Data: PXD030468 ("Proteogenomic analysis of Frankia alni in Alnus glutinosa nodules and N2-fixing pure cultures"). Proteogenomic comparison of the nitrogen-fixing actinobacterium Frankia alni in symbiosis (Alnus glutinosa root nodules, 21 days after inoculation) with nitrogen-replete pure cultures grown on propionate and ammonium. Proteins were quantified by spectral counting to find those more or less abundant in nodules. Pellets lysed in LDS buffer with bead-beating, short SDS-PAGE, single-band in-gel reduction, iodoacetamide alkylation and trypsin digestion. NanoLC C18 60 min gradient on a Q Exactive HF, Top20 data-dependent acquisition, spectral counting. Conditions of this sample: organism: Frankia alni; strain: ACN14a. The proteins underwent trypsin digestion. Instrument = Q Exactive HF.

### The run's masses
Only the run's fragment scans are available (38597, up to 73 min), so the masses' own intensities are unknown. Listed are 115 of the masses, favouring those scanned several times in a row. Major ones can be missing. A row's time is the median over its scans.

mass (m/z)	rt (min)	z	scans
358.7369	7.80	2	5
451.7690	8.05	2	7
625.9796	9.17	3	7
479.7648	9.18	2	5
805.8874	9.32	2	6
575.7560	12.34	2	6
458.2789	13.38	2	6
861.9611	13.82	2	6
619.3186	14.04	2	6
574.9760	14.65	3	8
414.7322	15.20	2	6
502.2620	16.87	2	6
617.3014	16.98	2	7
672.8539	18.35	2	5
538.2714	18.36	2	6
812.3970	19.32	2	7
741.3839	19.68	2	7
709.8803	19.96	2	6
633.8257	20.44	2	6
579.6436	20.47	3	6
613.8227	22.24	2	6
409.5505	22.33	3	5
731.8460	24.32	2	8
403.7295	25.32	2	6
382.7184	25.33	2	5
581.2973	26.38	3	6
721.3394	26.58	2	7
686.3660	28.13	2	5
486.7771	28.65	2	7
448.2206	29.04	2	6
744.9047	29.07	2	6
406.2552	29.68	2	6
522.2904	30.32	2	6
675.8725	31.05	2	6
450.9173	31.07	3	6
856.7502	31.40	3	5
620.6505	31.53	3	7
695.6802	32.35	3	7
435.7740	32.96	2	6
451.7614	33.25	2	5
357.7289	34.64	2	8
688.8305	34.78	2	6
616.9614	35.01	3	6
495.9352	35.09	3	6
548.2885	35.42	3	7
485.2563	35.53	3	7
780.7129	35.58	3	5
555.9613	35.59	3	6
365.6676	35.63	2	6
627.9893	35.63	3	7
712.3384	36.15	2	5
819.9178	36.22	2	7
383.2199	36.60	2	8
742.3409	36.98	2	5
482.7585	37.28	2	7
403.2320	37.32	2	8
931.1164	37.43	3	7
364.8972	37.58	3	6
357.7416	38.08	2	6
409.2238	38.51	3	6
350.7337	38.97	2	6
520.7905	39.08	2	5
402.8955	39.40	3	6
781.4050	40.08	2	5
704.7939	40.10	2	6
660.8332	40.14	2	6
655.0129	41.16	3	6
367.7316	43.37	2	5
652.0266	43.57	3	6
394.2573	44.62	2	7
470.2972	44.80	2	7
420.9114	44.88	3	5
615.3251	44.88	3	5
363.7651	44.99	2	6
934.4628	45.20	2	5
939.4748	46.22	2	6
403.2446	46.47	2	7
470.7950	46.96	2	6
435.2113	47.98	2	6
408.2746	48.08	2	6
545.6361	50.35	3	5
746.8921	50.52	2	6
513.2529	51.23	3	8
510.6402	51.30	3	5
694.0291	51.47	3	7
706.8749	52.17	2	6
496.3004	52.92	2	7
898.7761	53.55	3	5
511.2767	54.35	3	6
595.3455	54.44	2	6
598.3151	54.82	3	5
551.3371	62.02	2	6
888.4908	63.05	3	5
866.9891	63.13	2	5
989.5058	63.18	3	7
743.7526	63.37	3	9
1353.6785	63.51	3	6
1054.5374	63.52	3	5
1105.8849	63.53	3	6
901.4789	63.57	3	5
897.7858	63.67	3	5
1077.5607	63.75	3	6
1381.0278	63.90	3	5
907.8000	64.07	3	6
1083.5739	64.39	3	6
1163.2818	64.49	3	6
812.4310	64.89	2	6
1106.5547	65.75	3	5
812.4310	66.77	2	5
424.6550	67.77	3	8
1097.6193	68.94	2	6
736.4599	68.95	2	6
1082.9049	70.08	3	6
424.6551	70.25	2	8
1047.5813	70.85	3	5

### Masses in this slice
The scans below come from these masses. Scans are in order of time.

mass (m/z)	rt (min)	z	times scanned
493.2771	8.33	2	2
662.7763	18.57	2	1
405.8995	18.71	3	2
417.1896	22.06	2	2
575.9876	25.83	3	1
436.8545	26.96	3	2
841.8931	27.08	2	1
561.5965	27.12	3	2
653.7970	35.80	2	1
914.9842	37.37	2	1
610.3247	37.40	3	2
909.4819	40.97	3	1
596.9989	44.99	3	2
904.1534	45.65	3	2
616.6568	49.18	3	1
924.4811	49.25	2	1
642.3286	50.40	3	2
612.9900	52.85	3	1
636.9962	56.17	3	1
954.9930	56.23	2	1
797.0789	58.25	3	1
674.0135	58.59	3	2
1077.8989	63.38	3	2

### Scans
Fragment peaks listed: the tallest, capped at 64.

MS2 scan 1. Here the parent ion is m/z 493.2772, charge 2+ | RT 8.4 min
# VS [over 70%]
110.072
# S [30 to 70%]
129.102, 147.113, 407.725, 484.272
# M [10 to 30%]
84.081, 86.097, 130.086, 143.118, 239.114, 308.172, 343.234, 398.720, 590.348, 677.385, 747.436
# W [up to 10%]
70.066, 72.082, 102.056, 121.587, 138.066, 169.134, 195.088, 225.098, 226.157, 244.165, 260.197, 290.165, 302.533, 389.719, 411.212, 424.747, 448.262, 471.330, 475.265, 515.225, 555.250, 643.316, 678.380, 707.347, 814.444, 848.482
Fragment ions: 147.113 (y1 +K), 343.234 (y3 +PV), 471.330 (y4 +K), 747.436 (y6 +FE), 848.482 (y7 +T), 424.747 (y7^2), 239.114 (b2 +HT), 515.225 (b4 +FE), 643.316 (b5 +K), 129.102 (y1-18), 130.086 (y1-17), 484.272 (parent-18^2), 226.157 (KP internal), 70.066 (imm P), 72.082 (imm V), 84.081 (imm K-17), 102.056 (imm E), 110.072 (imm H)
First choice: HTFEKPVK
Assignment confidence: 98%

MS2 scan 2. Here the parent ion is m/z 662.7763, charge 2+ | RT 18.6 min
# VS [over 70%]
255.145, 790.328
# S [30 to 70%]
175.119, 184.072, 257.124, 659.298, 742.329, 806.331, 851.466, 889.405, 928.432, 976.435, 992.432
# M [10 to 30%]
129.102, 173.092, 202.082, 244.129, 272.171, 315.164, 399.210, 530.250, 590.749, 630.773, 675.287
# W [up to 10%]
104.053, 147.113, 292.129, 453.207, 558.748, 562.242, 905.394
Fragment ions: 175.119 (y1 +R), 399.210 (y3 +SH), 530.250 (y4 +M), 659.298 (y5 +E), 790.328 (y6 +M), 889.405 (y7 +V), 976.435 (y8 +S), 562.242 (y9^2 +M[+15.9949]), 590.749 (y10^2 +G), 202.082 (b3 +GSG), 558.748 (y10-64^2), 184.072 (b3-18), 630.773 (parent-64^2), 104.053 (imm M)
First choice: GSGM[+15.9949]SVMEMSHR
Assignment confidence: 70%
Could also be: GSGMSVM[+15.9949]EMSHR (25%)
The peaks do not settle the modification site.

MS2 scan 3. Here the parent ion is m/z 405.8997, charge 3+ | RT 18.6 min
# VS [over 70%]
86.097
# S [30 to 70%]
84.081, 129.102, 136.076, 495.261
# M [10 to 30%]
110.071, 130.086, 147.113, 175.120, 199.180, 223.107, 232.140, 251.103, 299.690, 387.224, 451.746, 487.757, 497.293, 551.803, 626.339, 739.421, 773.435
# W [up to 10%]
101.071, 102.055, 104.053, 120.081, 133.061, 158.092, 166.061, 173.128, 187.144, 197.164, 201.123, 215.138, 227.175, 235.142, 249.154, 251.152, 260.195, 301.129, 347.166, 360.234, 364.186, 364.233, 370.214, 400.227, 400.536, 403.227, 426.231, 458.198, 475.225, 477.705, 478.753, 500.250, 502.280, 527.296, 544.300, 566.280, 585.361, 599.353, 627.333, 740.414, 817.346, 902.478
Fragment ions: 175.120 (y1 +R), 360.234 (y3 +GK), 497.293 (y4 +H), 249.154 (y4^2), 626.339 (y5 +E), 739.421 (y6 +I), 370.214 (y6^2), 902.478 (y7 +Y), 451.746 (y7^2), 495.261 (y8^2 +S), 551.803 (y9^2 +L), 227.175 (b2 +IL), 158.092 (y1-17), 199.180 (a2), 400.227 (parent-17^3), 173.128 (LS-28 internal), 201.123 (LS internal), 223.107 (SY-28 internal), 251.103 (SY internal), 364.186 (LSY internal), 84.081 (imm K-17), 86.097 (imm L/I), 102.055 (imm E), 110.071 (imm H), 136.076 (imm Y)
First choice: ILSYIEHGKR
Assignment confidence: 90%

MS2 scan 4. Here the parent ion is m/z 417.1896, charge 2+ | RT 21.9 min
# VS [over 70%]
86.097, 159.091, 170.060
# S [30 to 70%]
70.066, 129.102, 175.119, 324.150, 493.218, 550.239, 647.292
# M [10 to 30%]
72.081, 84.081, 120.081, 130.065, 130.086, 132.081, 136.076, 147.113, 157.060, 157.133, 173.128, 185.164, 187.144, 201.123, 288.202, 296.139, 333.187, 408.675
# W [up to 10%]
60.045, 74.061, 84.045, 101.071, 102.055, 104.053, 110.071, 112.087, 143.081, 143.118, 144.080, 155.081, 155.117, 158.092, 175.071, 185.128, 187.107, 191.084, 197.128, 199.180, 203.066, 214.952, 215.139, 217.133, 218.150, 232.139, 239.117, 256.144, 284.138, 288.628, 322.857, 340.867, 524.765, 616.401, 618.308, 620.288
Fragment ions: 175.119 (y1 +R), 232.139 (y2 +G), 333.187 (y3 +T), 493.218 (y4 +C[+57.0215]), 550.239 (y5 +G), 647.292 (y6 +P), 324.150 (y6^2), 284.138 (b2 +WP), 158.092 (y1-17), 256.144 (a2), 408.675 (parent-17^2), 70.066 (imm P), 74.061 (imm T), 112.087 (imm R-17), 159.091 (imm W)
First choice: WPGC[+57.0215]TGR
Assignment confidence: 99%

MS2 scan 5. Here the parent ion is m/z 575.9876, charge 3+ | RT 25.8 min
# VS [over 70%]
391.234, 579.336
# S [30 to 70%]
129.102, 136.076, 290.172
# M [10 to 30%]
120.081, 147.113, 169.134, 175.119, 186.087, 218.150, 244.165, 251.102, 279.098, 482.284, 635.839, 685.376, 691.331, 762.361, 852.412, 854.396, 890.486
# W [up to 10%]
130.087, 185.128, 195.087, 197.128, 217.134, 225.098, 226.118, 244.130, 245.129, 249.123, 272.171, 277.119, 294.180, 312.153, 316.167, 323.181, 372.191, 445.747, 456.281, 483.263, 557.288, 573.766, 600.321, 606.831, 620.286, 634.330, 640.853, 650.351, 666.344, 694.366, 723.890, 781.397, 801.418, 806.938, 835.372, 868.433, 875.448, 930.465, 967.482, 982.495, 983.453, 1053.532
Fragment ions: 147.113 (y1 +K), 218.150 (y2 +A), 801.418 (y7), 930.465 (y8 +E), 600.321 (y11^2 +GVL), 635.839 (y12^2 +A), 685.376 (y13^2 +V), 806.938 (y15^2 +DK), 456.281 (b4), 129.102 (y1-18), 130.087 (y1-17)
First choice: IDKVAGVLETNRPDAK
Assignment confidence: 90%

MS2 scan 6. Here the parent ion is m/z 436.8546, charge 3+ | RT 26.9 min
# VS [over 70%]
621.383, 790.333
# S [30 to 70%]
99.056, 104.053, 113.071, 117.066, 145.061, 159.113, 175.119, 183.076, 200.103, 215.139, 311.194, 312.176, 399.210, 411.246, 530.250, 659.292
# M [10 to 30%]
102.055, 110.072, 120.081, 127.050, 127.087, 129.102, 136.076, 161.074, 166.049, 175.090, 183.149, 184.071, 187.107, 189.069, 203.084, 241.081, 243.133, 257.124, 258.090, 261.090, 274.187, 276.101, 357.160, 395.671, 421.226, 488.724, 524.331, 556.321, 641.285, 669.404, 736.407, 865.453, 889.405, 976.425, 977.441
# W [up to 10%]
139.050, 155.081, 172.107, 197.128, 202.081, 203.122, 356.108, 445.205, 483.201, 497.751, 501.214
Fragment ions: 175.119 (y1 +R), 312.176 (y2 +H), 399.210 (y3 +S), 530.250 (y4 +M), 659.292 (y5 +E), 790.333 (y6 +M), 395.671 (y6^2), 889.405 (y7 +V), 445.205 (y7^2), 976.425 (y8 +S), 488.724 (y8^2), 145.061 (b2 +GS), 202.081 (b3 +G), 641.285 (y5-18), 127.050 (b2-18), 184.071 (b3-18), 501.214 (b6-18), 117.066 (a2), 159.113 (SV-28 internal), 161.074 (GM-28 internal), 187.107 (SV internal), 189.069 (GM internal), 258.090 (SGM-18 internal), 261.090 (ME internal), 276.101 (SGM internal), 102.055 (imm E), 104.053 (imm M), 110.072 (imm H)
First choice: GSGMSVMEMSHR
Assignment confidence: 99%
Likely interfering peptide: AQLEEDPIVHR [z=3] - 200.103 (b2), 411.246 (y3), 524.331 (y4), 621.383 (y5), 736.407 (y6), 865.453 (y7)

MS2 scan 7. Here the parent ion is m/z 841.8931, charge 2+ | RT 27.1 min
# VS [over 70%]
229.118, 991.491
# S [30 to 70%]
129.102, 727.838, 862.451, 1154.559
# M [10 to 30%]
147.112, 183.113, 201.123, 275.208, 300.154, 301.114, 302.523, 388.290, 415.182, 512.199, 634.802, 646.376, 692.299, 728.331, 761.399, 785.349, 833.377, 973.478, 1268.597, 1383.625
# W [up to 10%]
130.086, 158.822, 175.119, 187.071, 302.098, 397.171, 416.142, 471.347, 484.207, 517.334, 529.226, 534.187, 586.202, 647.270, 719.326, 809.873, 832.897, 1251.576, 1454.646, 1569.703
Fragment ions: 147.112 (y1 +K), 275.208 (y2 +K), 388.290 (y3 +L), 517.334 (y4 +E), 646.376 (y5 +E), 761.399 (y6 +D), 862.451 (y7 +T), 991.491 (y8 +E), 1154.559 (y9 +Y), 1268.597 (y10 +N), 634.802 (y10^2), 1383.625 (y11 +D), 1454.646 (y12 +A), 727.838 (y12^2), 1569.703 (y13 +D), 785.349 (y13^2), 229.118 (b2 +LD), 300.154 (b3 +A), 415.182 (b4 +D), 529.226 (b5 +N), 129.102 (y1-18), 130.086 (y1-17), 973.478 (y8-18), 1251.576 (y10-17), 719.326 (y12-17^2), 397.171 (b4-18), 512.199 (b5-17), 201.123 (a2), 832.897 (parent-18^2), 833.377 (parent-17^2), 187.071 (DA internal), 301.114 (ADN internal), 302.098 (DAD internal), 416.142 (DADN internal)
First choice: LDADNYETDEELKK
Assignment confidence: 99%

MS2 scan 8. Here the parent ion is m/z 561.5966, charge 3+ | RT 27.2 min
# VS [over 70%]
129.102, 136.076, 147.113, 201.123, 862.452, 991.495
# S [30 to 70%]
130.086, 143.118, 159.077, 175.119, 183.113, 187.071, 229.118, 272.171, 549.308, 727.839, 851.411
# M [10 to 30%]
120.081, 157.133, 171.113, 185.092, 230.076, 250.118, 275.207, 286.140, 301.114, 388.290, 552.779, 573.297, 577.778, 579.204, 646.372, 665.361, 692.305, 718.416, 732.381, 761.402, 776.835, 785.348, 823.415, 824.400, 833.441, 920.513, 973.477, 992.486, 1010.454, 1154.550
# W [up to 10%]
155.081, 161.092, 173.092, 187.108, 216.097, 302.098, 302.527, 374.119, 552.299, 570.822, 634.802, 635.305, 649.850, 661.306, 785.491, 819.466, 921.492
The same neutral mass as scan 7, at another charge and at about the same time. Shared peaks include scan 7's y5, y6, y7, y8, y9, y10^2, y12^2 and y13^2.
Fragment ions: 147.113 (y1 +K), 275.207 (y2 +K), 388.290 (y3 +L), 646.372 (y5 +EE), 761.402 (y6 +D), 862.452 (y7 +T), 991.495 (y8 +E), 1154.550 (y9 +Y), 577.778 (y9^2), 634.802 (y10^2 +N), 727.839 (y12^2 +AD), 785.348 (y13^2 +D), 229.118 (b2 +LD), 129.102 (y1-18), 130.086 (y1-17), 973.477 (y8-18), 776.835 (y13-17^2), 201.123 (a2), 159.077 (DA-28 internal), 187.071 (DA internal), 230.076 (DN internal), 301.114 (ADN internal), 302.098 (DAD internal), 374.119 (DEE internal), 136.076 (imm Y), 635.305 (y10^2+i)
First choice: LDADNYETDEELKK
Assignment confidence: 99%

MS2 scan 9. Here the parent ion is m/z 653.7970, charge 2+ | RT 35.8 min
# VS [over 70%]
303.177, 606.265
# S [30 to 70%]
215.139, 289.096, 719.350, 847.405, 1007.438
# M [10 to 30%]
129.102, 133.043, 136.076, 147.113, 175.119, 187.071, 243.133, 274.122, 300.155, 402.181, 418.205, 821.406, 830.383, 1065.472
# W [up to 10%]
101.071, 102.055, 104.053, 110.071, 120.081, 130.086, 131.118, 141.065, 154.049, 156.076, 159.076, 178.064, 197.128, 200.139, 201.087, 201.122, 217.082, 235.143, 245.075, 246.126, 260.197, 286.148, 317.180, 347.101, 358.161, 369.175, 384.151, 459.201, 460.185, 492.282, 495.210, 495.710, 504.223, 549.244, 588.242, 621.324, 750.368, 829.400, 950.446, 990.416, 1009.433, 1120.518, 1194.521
Fragment ions: 175.119 (y1 +R), 303.177 (y2 +Q), 418.205 (y3 +D), 549.244 (y4 +M), 606.265 (y5 +G), 719.350 (y6 +L), 847.405 (y7 +Q), 1007.438 (y8 +C[+57.0215]), 504.223 (y8^2), 1120.518 (y9 +I), 187.071 (b2 +AD), 300.155 (b3 +I), 460.185 (b4 +C[+57.0215]), 588.242 (b5 +Q), 286.148 (y2-17), 829.400 (y7-18), 830.383 (y7-17), 990.416 (y8-17), 495.710 (y8-17^2), 159.076 (a2), 246.126 (IC[+57.0215]-28 internal), 274.122 (IC[+57.0215] internal), 289.096 (C[+57.0215]Q internal), 402.181 (IC[+57.0215]Q internal), 459.201 (C[+57.0215]QLG internal), 101.071 (imm Q), 104.053 (imm M), 133.043 (imm C(cam))
First choice: ADIC[+57.0215]QLGMDQR
Assignment confidence: 99%

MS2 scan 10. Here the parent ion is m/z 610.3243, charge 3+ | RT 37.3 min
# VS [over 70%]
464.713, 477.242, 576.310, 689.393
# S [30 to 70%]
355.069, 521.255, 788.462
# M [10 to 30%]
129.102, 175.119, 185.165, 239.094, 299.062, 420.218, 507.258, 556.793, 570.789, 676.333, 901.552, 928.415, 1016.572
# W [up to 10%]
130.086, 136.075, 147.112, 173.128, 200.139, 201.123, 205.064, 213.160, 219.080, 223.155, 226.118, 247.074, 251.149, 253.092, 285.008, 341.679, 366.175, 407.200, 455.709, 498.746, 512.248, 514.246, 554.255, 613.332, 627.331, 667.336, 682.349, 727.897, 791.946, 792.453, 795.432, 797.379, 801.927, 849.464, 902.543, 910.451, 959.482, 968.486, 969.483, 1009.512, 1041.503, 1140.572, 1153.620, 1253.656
Fragment ions: 175.119 (y1 +R), 420.218 (y4 +GST), 477.242 (y5 +G), 576.310 (y6 +V), 689.393 (y7 +L), 788.462 (y8 +V), 901.552 (y9 +I), 727.897 (y14^2), 791.946 (y15^2 +K), 849.464 (y16^2 +D), 247.074 (b2 +MD), 928.415 (b8), 464.713 (b8^2), 1041.503 (b9 +I), 521.255 (b9^2), 1140.572 (b10 +V), 570.789 (b10^2), 1253.656 (b11 +L), 627.331 (b11^2), 455.709 (b8-18^2), 512.248 (b9-18^2), 219.080 (a2), 173.128 (TV-28 internal), 185.165 (IV-28 internal), 201.123 (TV internal), 213.160 (IV internal), 366.175 (VHE internal), 792.453 (y15^2+i)
First choice: MDKSTVHEIVLVGGSTR
Assignment confidence: 99%

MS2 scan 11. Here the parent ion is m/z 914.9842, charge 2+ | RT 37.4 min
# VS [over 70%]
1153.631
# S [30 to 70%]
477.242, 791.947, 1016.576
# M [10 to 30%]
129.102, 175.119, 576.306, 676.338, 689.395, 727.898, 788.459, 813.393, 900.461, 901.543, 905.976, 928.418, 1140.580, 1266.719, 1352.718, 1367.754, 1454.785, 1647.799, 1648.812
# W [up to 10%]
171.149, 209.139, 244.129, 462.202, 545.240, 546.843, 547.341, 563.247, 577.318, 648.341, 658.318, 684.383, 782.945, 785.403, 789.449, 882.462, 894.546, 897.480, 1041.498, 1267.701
Same neutral mass as scan 10, at another charge and at about the same time. Shared peaks include scan 10's y1, y5, y6, y7, y8, y9, y14^2 and y15^2.
Fragment ions: 175.119 (y1 +R), 477.242 (y5), 576.306 (y6 +V), 689.395 (y7 +L), 788.459 (y8 +V), 901.543 (y9 +I), 1266.719 (y12 +VHE), 1367.754 (y13 +T), 684.383 (y13^2), 1454.785 (y14 +S), 727.898 (y14^2), 791.947 (y15^2 +K), 462.202 (b4), 563.247 (b5 +T), 928.418 (b8 +VHE), 1041.498 (b9 +I), 1140.580 (b10 +V), 1352.718 (b12 +LV), 782.945 (y15-18^2), 545.240 (b5-18), 905.976 (parent-18^2), 244.129 (DK internal)
First choice: MDKSTVHEIVLVGGSTR
Assignment confidence: 99%

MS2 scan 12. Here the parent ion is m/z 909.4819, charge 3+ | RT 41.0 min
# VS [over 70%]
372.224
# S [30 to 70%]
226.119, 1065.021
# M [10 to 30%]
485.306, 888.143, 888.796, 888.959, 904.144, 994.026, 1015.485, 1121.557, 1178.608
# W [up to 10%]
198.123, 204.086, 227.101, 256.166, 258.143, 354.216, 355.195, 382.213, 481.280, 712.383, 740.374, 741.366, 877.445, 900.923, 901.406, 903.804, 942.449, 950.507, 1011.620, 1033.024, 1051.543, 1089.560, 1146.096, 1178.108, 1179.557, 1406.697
Fragment ions: 372.224 (y3 +PQK), 485.306 (y4 +I), 1011.620 (y9), 888.959 (y16^2), 994.026 (y18^2 +PI), 256.166 (b3 +AIA), 740.374 (b7), 950.507 (b9 +PI), 1015.485 (b19^2), 1065.021 (b20^2 +V), 1121.557 (b21^2 +I), 1178.108 (b22^2 +I), 258.143 (y2-17), 355.195 (y3-17), 942.449 (b18-18^2), 712.383 (a7), 888.143 (parent-64^3), 903.804 (parent-17^3), 198.123 (PQ-28 internal), 226.119 (PQ internal), 904.144 (parent-17^3+i), 1178.608 (b22^2+i)
First choice: AIAIM[+15.9949]SHPIPNTNDSHSVQVIIPQK
Assignment confidence: 90%

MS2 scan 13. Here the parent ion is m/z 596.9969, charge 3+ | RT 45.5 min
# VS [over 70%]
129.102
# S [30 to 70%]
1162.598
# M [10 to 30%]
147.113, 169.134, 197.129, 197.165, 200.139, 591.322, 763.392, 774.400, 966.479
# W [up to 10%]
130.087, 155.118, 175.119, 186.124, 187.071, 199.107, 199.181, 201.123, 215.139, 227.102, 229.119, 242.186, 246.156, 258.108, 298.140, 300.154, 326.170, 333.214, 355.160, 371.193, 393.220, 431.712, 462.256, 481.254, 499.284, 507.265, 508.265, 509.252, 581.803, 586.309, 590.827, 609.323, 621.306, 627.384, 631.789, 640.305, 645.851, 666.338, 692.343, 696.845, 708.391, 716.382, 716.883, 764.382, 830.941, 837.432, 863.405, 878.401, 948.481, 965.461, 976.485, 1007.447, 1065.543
Fragment ions: 147.113 (y1 +K), 1065.543 (y9), 1162.598 (y10 +P), 581.803 (y10^2), 645.851 (y11^2 +K), 716.883 (y13^2 +AA), 774.400 (y14^2 +D), 830.941 (y15^2 +I), 242.186 (b2 +KI), 499.284 (b5 +DAA), 627.384 (b6 +K), 129.102 (y1-18), 130.087 (y1-17), 763.392 (b14-18^2), 591.322 (parent-17^3), 258.108 (DAA internal), 300.154 (IDA internal), 371.193 (IDAA internal)
First choice: KIDAAKPISEVFEDVK
Assignment confidence: 90%

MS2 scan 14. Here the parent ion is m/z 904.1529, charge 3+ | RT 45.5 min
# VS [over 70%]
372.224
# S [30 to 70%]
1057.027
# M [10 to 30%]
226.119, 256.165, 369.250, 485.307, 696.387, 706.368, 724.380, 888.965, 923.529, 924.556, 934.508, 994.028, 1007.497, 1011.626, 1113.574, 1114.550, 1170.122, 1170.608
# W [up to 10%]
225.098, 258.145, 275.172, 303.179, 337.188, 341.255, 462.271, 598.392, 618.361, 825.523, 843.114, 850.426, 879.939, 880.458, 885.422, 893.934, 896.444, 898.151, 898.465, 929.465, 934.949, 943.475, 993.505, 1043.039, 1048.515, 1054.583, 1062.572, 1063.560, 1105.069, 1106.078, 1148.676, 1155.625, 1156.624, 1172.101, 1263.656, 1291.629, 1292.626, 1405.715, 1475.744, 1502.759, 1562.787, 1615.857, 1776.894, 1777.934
Relative to scan 12, the neutral mass is about 15.99 Da lighter. Shared peaks include that scan's b3, y3, y4, y9, y16^2 and y18^2. Moved by the same mass, divided by the ion's charge: that scan's b7 to 724.380, b9 to 934.508, b19^2 to 1007.497, b20^2 to 1057.027, b21^2 to 1113.574.
Fragment ions: 275.172 (y2 +QK), 372.224 (y3 +P), 485.307 (y4 +I), 598.392 (y5 +I), 825.523 (y7 +QV), 1011.626 (y9 +SV), 1148.676 (y10 +H), 618.361 (y11^2 +S), 1776.894 (y16), 888.965 (y16^2), 994.028 (y18^2 +PI), 1062.572 (y19^2 +H), 1106.078 (y20^2 +S), 1263.656 (y23^2 +AIM), 256.165 (b3 +AIA), 369.250 (b4 +I), 724.380 (b7 +MSH), 934.508 (b9 +PI), 1475.744 (b14), 1562.787 (b15 +S), 850.426 (b16^2 +H), 893.934 (b17^2 +S), 943.475 (b18^2 +V), 1007.497 (b19^2 +Q), 1057.027 (b20^2 +V), 1113.574 (b21^2 +I), 1170.122 (b22^2 +I), 258.145 (y2-17), 880.458 (y16-17^2), 706.368 (b7-18), 885.422 (b17-17^2), 934.949 (b18-17^2), 1048.515 (b20-17^2), 1105.069 (b21-17^2), 341.255 (a4), 696.387 (a7), 898.151 (parent-18^3), 898.465 (parent-17^3), 225.098 (SH internal), 226.119 (PQ internal)
First choice: AIAIMSHPIPNTNDSHSVQVIIPQK
Assignment confidence: 99%

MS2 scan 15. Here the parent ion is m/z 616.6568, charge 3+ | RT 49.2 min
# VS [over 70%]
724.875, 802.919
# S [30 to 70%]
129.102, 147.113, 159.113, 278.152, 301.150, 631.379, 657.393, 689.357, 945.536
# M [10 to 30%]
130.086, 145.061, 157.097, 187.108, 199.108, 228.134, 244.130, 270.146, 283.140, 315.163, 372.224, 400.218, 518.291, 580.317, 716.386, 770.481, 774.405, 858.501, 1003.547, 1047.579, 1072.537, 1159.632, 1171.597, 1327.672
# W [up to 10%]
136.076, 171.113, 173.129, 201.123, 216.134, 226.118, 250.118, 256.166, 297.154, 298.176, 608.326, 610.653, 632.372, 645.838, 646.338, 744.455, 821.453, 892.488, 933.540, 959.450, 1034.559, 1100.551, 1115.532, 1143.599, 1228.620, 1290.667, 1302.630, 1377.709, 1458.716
Fragment ions: 147.113 (y1 +K), 278.152 (y2 +M), 1003.547 (y8), 1159.632 (y10 +GV), 580.317 (y10^2), 1290.667 (y11 +M), 645.838 (y11^2), 1377.709 (y12 +S), 689.357 (y12^2), 724.875 (y13^2 +A), 774.405 (y14^2 +V), 802.919 (y15^2 +G), 145.061 (b2 +SG), 244.130 (b3 +V), 301.150 (b4 +G), 400.218 (b5 +V), 129.102 (y1-18), 130.086 (y1-17), 226.118 (b3-18), 283.140 (b4-18), 1115.532 (b12-17), 216.134 (a3), 372.224 (a5), 610.653 (parent-18^3), 157.097 (GV internal), 171.113 (VA internal), 228.134 (GVA internal), 256.166 (VGV internal), 315.163 (GVAS internal), 646.338 (y11^2+i)
First choice: SGVGVASMGVMRPELVMK
Assignment confidence: 99%
Likely interfering peptide: SVNYLPNVLSK [z=2] - 187.108 (b2), 657.393 (y6), 770.481 (y7), 933.540 (y8), 1047.579 (y9)

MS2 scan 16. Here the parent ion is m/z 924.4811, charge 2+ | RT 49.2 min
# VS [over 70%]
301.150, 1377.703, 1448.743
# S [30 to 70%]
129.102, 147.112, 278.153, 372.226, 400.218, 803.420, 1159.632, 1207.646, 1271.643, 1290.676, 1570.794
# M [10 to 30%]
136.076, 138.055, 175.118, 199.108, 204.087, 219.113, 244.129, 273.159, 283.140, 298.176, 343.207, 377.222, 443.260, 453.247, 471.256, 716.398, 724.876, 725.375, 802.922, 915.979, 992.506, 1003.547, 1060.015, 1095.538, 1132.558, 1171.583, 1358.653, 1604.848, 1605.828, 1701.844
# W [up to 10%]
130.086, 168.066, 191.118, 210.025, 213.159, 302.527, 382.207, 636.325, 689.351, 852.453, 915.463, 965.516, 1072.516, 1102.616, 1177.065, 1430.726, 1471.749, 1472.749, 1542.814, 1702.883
Same neutral mass as scan 15, in a different charge state and at about the same time. Recurring here: scan 15's y2, y8, y10, y11, y12, y12^2, y13^2 and y15^2.
Fragment ions: 147.112 (y1 +K), 278.153 (y2 +M), 377.222 (y3 +V), 716.398 (y6 +PEL), 1003.547 (y8 +MR), 1102.616 (y9 +V), 1159.632 (y10 +G), 1290.676 (y11 +M), 1377.703 (y12 +S), 689.351 (y12^2), 1448.743 (y13 +A), 724.876 (y13^2), 1604.848 (y15 +GV), 802.922 (y15^2), 852.453 (y16^2 +V), 244.129 (b3 +SGV), 301.150 (b4 +G), 400.218 (b5 +V), 471.256 (b6 +A), 1132.558 (b12), 1358.653 (b14 +PE), 1471.749 (b15 +L), 1570.794 (b16 +V), 1701.844 (b17 +M), 129.102 (y1-18), 130.086 (y1-17), 1430.726 (y13-18), 283.140 (b4-18), 382.207 (b5-18), 453.247 (b6-18), 372.226 (a5), 443.260 (a6), 1542.814 (a16), 213.159 (LV internal), 725.375 (y13^2+i), 803.420 (y15^2+i), 1472.749 (b15+i)
First choice: SGVGVASMGVMRPELVMK
Assignment confidence: 99%

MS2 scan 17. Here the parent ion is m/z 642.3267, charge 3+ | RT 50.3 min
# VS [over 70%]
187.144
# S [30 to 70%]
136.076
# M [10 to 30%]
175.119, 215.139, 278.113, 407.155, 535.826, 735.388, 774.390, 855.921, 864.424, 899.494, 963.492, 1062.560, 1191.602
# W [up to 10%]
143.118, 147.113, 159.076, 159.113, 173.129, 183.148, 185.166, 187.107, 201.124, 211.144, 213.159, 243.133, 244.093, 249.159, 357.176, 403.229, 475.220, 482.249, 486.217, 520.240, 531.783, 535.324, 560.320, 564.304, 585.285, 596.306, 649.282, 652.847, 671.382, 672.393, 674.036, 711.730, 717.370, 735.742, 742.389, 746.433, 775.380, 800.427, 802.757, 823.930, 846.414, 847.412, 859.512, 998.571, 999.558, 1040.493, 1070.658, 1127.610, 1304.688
Fragment ions: 175.119 (y1 +R), 403.229 (y3 +LD), 735.388 (y6 +GM[+15.9949]K), 864.424 (y7 +E), 963.492 (y8 +V), 482.249 (y8^2), 1062.560 (y9 +V), 531.783 (y9^2), 1191.602 (y10 +E), 596.306 (y10^2), 1304.688 (y11 +L), 652.847 (y11^2), 717.370 (y12^2 +E), 774.390 (y13^2 +N), 855.921 (y14^2 +Y), 215.139 (b2 +TL), 671.382 (y6-64), 800.427 (y7-64), 846.414 (y7-18), 899.494 (y8-64), 1127.610 (y10-64), 564.304 (y10-64^2), 742.389 (y13-64^2), 475.220 (b4-17), 187.144 (a2), 243.133 (EL internal), 244.093 (NE internal), 278.113 (YN internal), 357.176 (NEL internal), 407.155 (YNE internal), 486.217 (NELE internal), 520.240 (LYNE internal), 136.076 (imm Y)
First choice: TLYNELEVVEGM[+15.9949]KLDR
Assignment confidence: 99%

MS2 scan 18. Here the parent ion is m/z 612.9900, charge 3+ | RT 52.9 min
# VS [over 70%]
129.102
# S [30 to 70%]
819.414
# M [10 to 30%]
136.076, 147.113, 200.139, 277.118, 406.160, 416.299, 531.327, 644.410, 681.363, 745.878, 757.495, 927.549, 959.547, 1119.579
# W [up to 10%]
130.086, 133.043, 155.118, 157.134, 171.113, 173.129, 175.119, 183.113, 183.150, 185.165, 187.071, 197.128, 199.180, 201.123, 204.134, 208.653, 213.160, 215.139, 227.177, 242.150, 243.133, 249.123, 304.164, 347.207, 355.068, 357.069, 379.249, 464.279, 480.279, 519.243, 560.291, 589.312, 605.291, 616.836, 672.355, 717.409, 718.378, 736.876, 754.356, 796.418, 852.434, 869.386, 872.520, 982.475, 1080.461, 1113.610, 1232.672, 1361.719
Fragment ions: 147.113 (y1 +K), 416.299 (y3 +RL), 208.653 (y3^2), 531.327 (y4 +D), 644.410 (y5 +I), 757.495 (y6 +L), 379.249 (y6^2), 872.520 (y7 +D), 959.547 (y8 +S), 480.279 (y8^2), 1119.579 (y9 +C[+57.0215]), 560.291 (y9^2), 1232.672 (y10 +L), 616.836 (y10^2), 1361.719 (y11 +E), 681.363 (y11^2), 745.878 (y12^2 +E), 819.414 (y13^2 +F), 589.312 (y14^3 +K), 200.139 (b2 +AK), 347.207 (b3 +F), 605.291 (b5 +EE), 718.378 (b6 +L), 1080.461 (b9 +C[+57.0215]SD), 129.102 (y1-18), 130.086 (y1-17), 672.355 (y11-18^2), 736.876 (y12-18^2), 183.113 (b2-17), 199.180 (LI-28 internal), 215.139 (EL-28 internal), 227.177 (LI internal), 243.133 (EL internal), 249.123 (FE-28 internal), 277.118 (FE internal), 406.160 (FEE internal), 519.243 (FEEL internal), 133.043 (imm C(cam))
First choice: AKFEELC[+57.0215]SDLIDRLK
Assignment confidence: 50%
Could also be: AKFEELC[+57.0215]SDLLDRLK (50%)
The sequence fits with Ile and with Leu.

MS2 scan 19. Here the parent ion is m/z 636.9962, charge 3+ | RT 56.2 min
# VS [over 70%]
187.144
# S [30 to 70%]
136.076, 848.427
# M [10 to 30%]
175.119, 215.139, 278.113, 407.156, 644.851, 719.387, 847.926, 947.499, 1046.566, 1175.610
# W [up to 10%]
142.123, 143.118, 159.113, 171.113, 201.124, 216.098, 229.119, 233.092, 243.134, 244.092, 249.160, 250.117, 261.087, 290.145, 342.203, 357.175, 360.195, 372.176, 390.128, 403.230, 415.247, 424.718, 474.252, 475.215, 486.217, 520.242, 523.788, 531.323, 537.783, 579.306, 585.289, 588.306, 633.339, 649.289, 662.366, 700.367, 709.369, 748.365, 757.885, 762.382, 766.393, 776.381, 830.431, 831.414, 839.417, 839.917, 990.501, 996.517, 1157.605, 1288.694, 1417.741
Relative to scan 17, this peptide measures about 15.99 Da lighter. Recurring here: scan 17's b2, y1 and y3. Shifted by that mass, divided by the ion's charge: that scan's y6 to 719.387, y7 to 848.427, y8 to 947.499, y8^2 to 474.252, y9 to 1046.566.
Fragment ions: 175.119 (y1 +R), 290.145 (y2 +D), 403.230 (y3 +L), 531.323 (y4 +K), 662.366 (y5 +M), 719.387 (y6 +G), 360.195 (y6^2), 848.427 (y7 +E), 424.718 (y7^2), 947.499 (y8 +V), 474.252 (y8^2), 1046.566 (y9 +V), 523.788 (y9^2), 1175.610 (y10 +E), 588.306 (y10^2), 1288.694 (y11 +L), 644.851 (y11^2), 1417.741 (y12 +E), 709.369 (y12^2), 766.393 (y13^2 +N), 847.926 (y14^2 +Y), 215.139 (b2 +TL), 1157.605 (y10-18), 579.306 (y10-18^2), 700.367 (y12-18^2), 757.885 (y13-17^2), 839.417 (y14-17^2), 475.215 (b4-17), 187.144 (a2), 201.124 (EV-28 internal), 216.098 (NE-28 internal), 229.119 (EV internal), 243.134 (EL internal), 244.092 (NE internal), 250.117 (YN-28 internal), 278.113 (YN internal), 342.203 (LEV internal), 357.175 (NEL internal), 372.176 (ELE internal), 407.156 (YNE internal), 486.217 (NELE internal), 520.242 (LYNE internal), 136.076 (imm Y), 839.917 (y14-17^2+i)
First choice: TLYNELEVVEGMKLDR
Assignment confidence: 99%

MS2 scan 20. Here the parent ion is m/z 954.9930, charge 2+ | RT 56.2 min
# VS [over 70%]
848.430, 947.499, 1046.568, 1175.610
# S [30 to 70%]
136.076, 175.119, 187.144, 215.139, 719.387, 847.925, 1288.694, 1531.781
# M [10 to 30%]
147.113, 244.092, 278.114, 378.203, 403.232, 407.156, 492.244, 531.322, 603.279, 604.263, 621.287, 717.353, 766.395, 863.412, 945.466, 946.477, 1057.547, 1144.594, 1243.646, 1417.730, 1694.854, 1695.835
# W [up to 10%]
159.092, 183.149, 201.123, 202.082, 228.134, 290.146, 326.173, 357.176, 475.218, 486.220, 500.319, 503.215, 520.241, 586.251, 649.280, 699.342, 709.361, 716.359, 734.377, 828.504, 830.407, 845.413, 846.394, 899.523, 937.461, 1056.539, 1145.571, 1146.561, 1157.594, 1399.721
Same neutral mass as scan 19, in a different charge state and at about the same time. Recurring here: that scan's y7, y8, y9, y10, y11, y12, y13^2 and y14^2.
Fragment ions: 175.119 (y1 +R), 290.146 (y2 +D), 403.232 (y3 +L), 531.322 (y4 +K), 719.387 (y6 +GM), 848.430 (y7 +E), 947.499 (y8 +V), 1046.568 (y9 +V), 1175.610 (y10 +E), 1288.694 (y11 +L), 1417.730 (y12 +E), 1531.781 (y13 +N), 766.395 (y13^2), 1694.854 (y14 +Y), 847.925 (y14^2), 215.139 (b2 +TL), 378.203 (b3 +Y), 492.244 (b4 +N), 621.287 (b5 +E), 734.377 (b6 +L), 863.412 (b7 +E), 1157.594 (y10-18), 1399.721 (y12-18), 475.218 (b4-17), 603.279 (b5-18), 604.263 (b5-17), 716.359 (b6-18), 717.353 (b6-17), 845.413 (b7-18), 846.394 (b7-17), 945.466 (b8-17), 187.144 (a2), 946.477 (parent-17^2), 244.092 (NE internal), 278.114 (YN internal), 357.176 (NEL internal), 407.156 (YNE internal), 486.220 (NELE internal), 520.241 (LYNE internal), 136.076 (imm Y)
First choice: TLYNELEVVEGMKLDR
Assignment confidence: 99%

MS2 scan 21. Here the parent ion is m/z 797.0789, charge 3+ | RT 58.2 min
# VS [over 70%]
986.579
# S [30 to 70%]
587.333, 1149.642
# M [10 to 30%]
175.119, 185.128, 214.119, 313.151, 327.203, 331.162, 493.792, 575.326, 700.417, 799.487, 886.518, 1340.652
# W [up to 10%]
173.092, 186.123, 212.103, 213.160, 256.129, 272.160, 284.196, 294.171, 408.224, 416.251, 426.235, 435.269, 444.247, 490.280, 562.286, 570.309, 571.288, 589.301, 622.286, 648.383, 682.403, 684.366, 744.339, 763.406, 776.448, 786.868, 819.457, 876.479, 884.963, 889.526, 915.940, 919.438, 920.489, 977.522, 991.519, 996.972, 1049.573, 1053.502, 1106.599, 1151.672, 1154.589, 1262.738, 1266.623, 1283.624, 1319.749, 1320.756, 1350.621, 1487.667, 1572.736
Fragment ions: 175.119 (y1 +R), 490.280 (y4 +MAI), 587.333 (y5 +P), 294.171 (y5^2), 700.417 (y6 +L), 799.487 (y7 +V), 886.518 (y8 +S), 1049.573 (y9 +Y), 1106.599 (y10 +G), 214.119 (b2 +VN), 327.203 (b3 +L), 763.406 (b7), 991.519 (b9 +ID), 1154.589 (b10 +Y), 1283.624 (b11 +E), 1340.652 (b12 +G), 570.309 (y5-17), 1572.736 (b14-18), 786.868 (b14-18^2), 186.123 (a2), 284.196 (LIG internal)
First choice: VNLIGEHIDYEGYSVLPMAIR
Assignment confidence: 99%

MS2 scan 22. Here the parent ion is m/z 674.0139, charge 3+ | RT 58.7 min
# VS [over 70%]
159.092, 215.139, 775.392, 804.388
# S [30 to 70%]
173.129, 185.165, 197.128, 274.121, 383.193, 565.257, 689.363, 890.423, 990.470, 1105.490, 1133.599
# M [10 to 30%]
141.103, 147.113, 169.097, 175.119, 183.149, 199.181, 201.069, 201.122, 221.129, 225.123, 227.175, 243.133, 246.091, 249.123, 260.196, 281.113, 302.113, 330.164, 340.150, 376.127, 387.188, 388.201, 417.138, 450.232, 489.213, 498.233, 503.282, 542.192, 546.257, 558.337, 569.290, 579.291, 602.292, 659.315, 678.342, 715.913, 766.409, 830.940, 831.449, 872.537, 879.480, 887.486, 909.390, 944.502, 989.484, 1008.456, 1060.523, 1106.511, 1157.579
Fragment ions: 175.119 (y1 +R), 558.337 (y5), 715.913 (y13^2), 830.940 (y15^2 +DD), 887.486 (y16^2 +I), 944.502 (y17^2 +N), 246.091 (b2 +MN)
First choice: MNIDDGRVVSNFIAQALR as its M+1 isotope
Assignment confidence: 25%
Could also be: MNIDDGRVVSNFIAQAIR as its M+1 isotope (25%)
The sequence fits with Ile and with Leu.

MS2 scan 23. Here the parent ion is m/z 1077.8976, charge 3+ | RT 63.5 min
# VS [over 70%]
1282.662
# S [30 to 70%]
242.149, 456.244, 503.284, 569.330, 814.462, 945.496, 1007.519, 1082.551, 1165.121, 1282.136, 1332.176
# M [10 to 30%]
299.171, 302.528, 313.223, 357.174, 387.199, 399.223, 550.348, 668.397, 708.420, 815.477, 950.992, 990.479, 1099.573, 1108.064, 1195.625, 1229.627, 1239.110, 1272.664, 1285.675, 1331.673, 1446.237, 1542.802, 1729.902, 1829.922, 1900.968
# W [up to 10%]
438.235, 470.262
Fragment ions: nothing assigned
First choice: unassigned

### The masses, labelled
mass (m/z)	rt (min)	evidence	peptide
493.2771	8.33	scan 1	HTFEKPVK
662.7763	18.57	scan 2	GSGM[+15.9949]SVMEMSHR (site uncertain)
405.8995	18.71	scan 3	ILSYIEHGKR
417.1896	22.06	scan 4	WPGC[+57.0215]TGR
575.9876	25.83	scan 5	IDKVAGVLETNRPDAK
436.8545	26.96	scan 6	GSGMSVMEMSHR
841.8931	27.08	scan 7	LDADNYETDEELKK
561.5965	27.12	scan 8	LDADNYETDEELKK
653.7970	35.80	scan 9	ADIC[+57.0215]QLGMDQR
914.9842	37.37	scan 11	MDKSTVHEIVLVGGSTR
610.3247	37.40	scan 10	MDKSTVHEIVLVGGSTR
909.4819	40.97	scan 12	AIAIM[+15.9949]SHPIPNTNDSHSVQVIIPQK
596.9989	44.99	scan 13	KIDAAKPISEVFEDVK
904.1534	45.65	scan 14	AIAIMSHPIPNTNDSHSVQVIIPQK
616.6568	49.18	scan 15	SGVGVASMGVMRPELVMK
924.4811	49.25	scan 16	SGVGVASMGVMRPELVMK
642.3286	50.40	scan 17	TLYNELEVVEGM[+15.9949]KLDR
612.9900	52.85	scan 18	AKFEELC[+57.0215]SDLIDRLK (I or L uncertain)
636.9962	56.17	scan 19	TLYNELEVVEGMKLDR
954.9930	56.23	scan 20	TLYNELEVVEGMKLDR
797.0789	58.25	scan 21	VNLIGEHIDYEGYSVLPMAIR
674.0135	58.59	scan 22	MNIDDGRVVSNFIAQALR as its M+1 isotope (only a guess)
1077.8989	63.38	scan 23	unassigned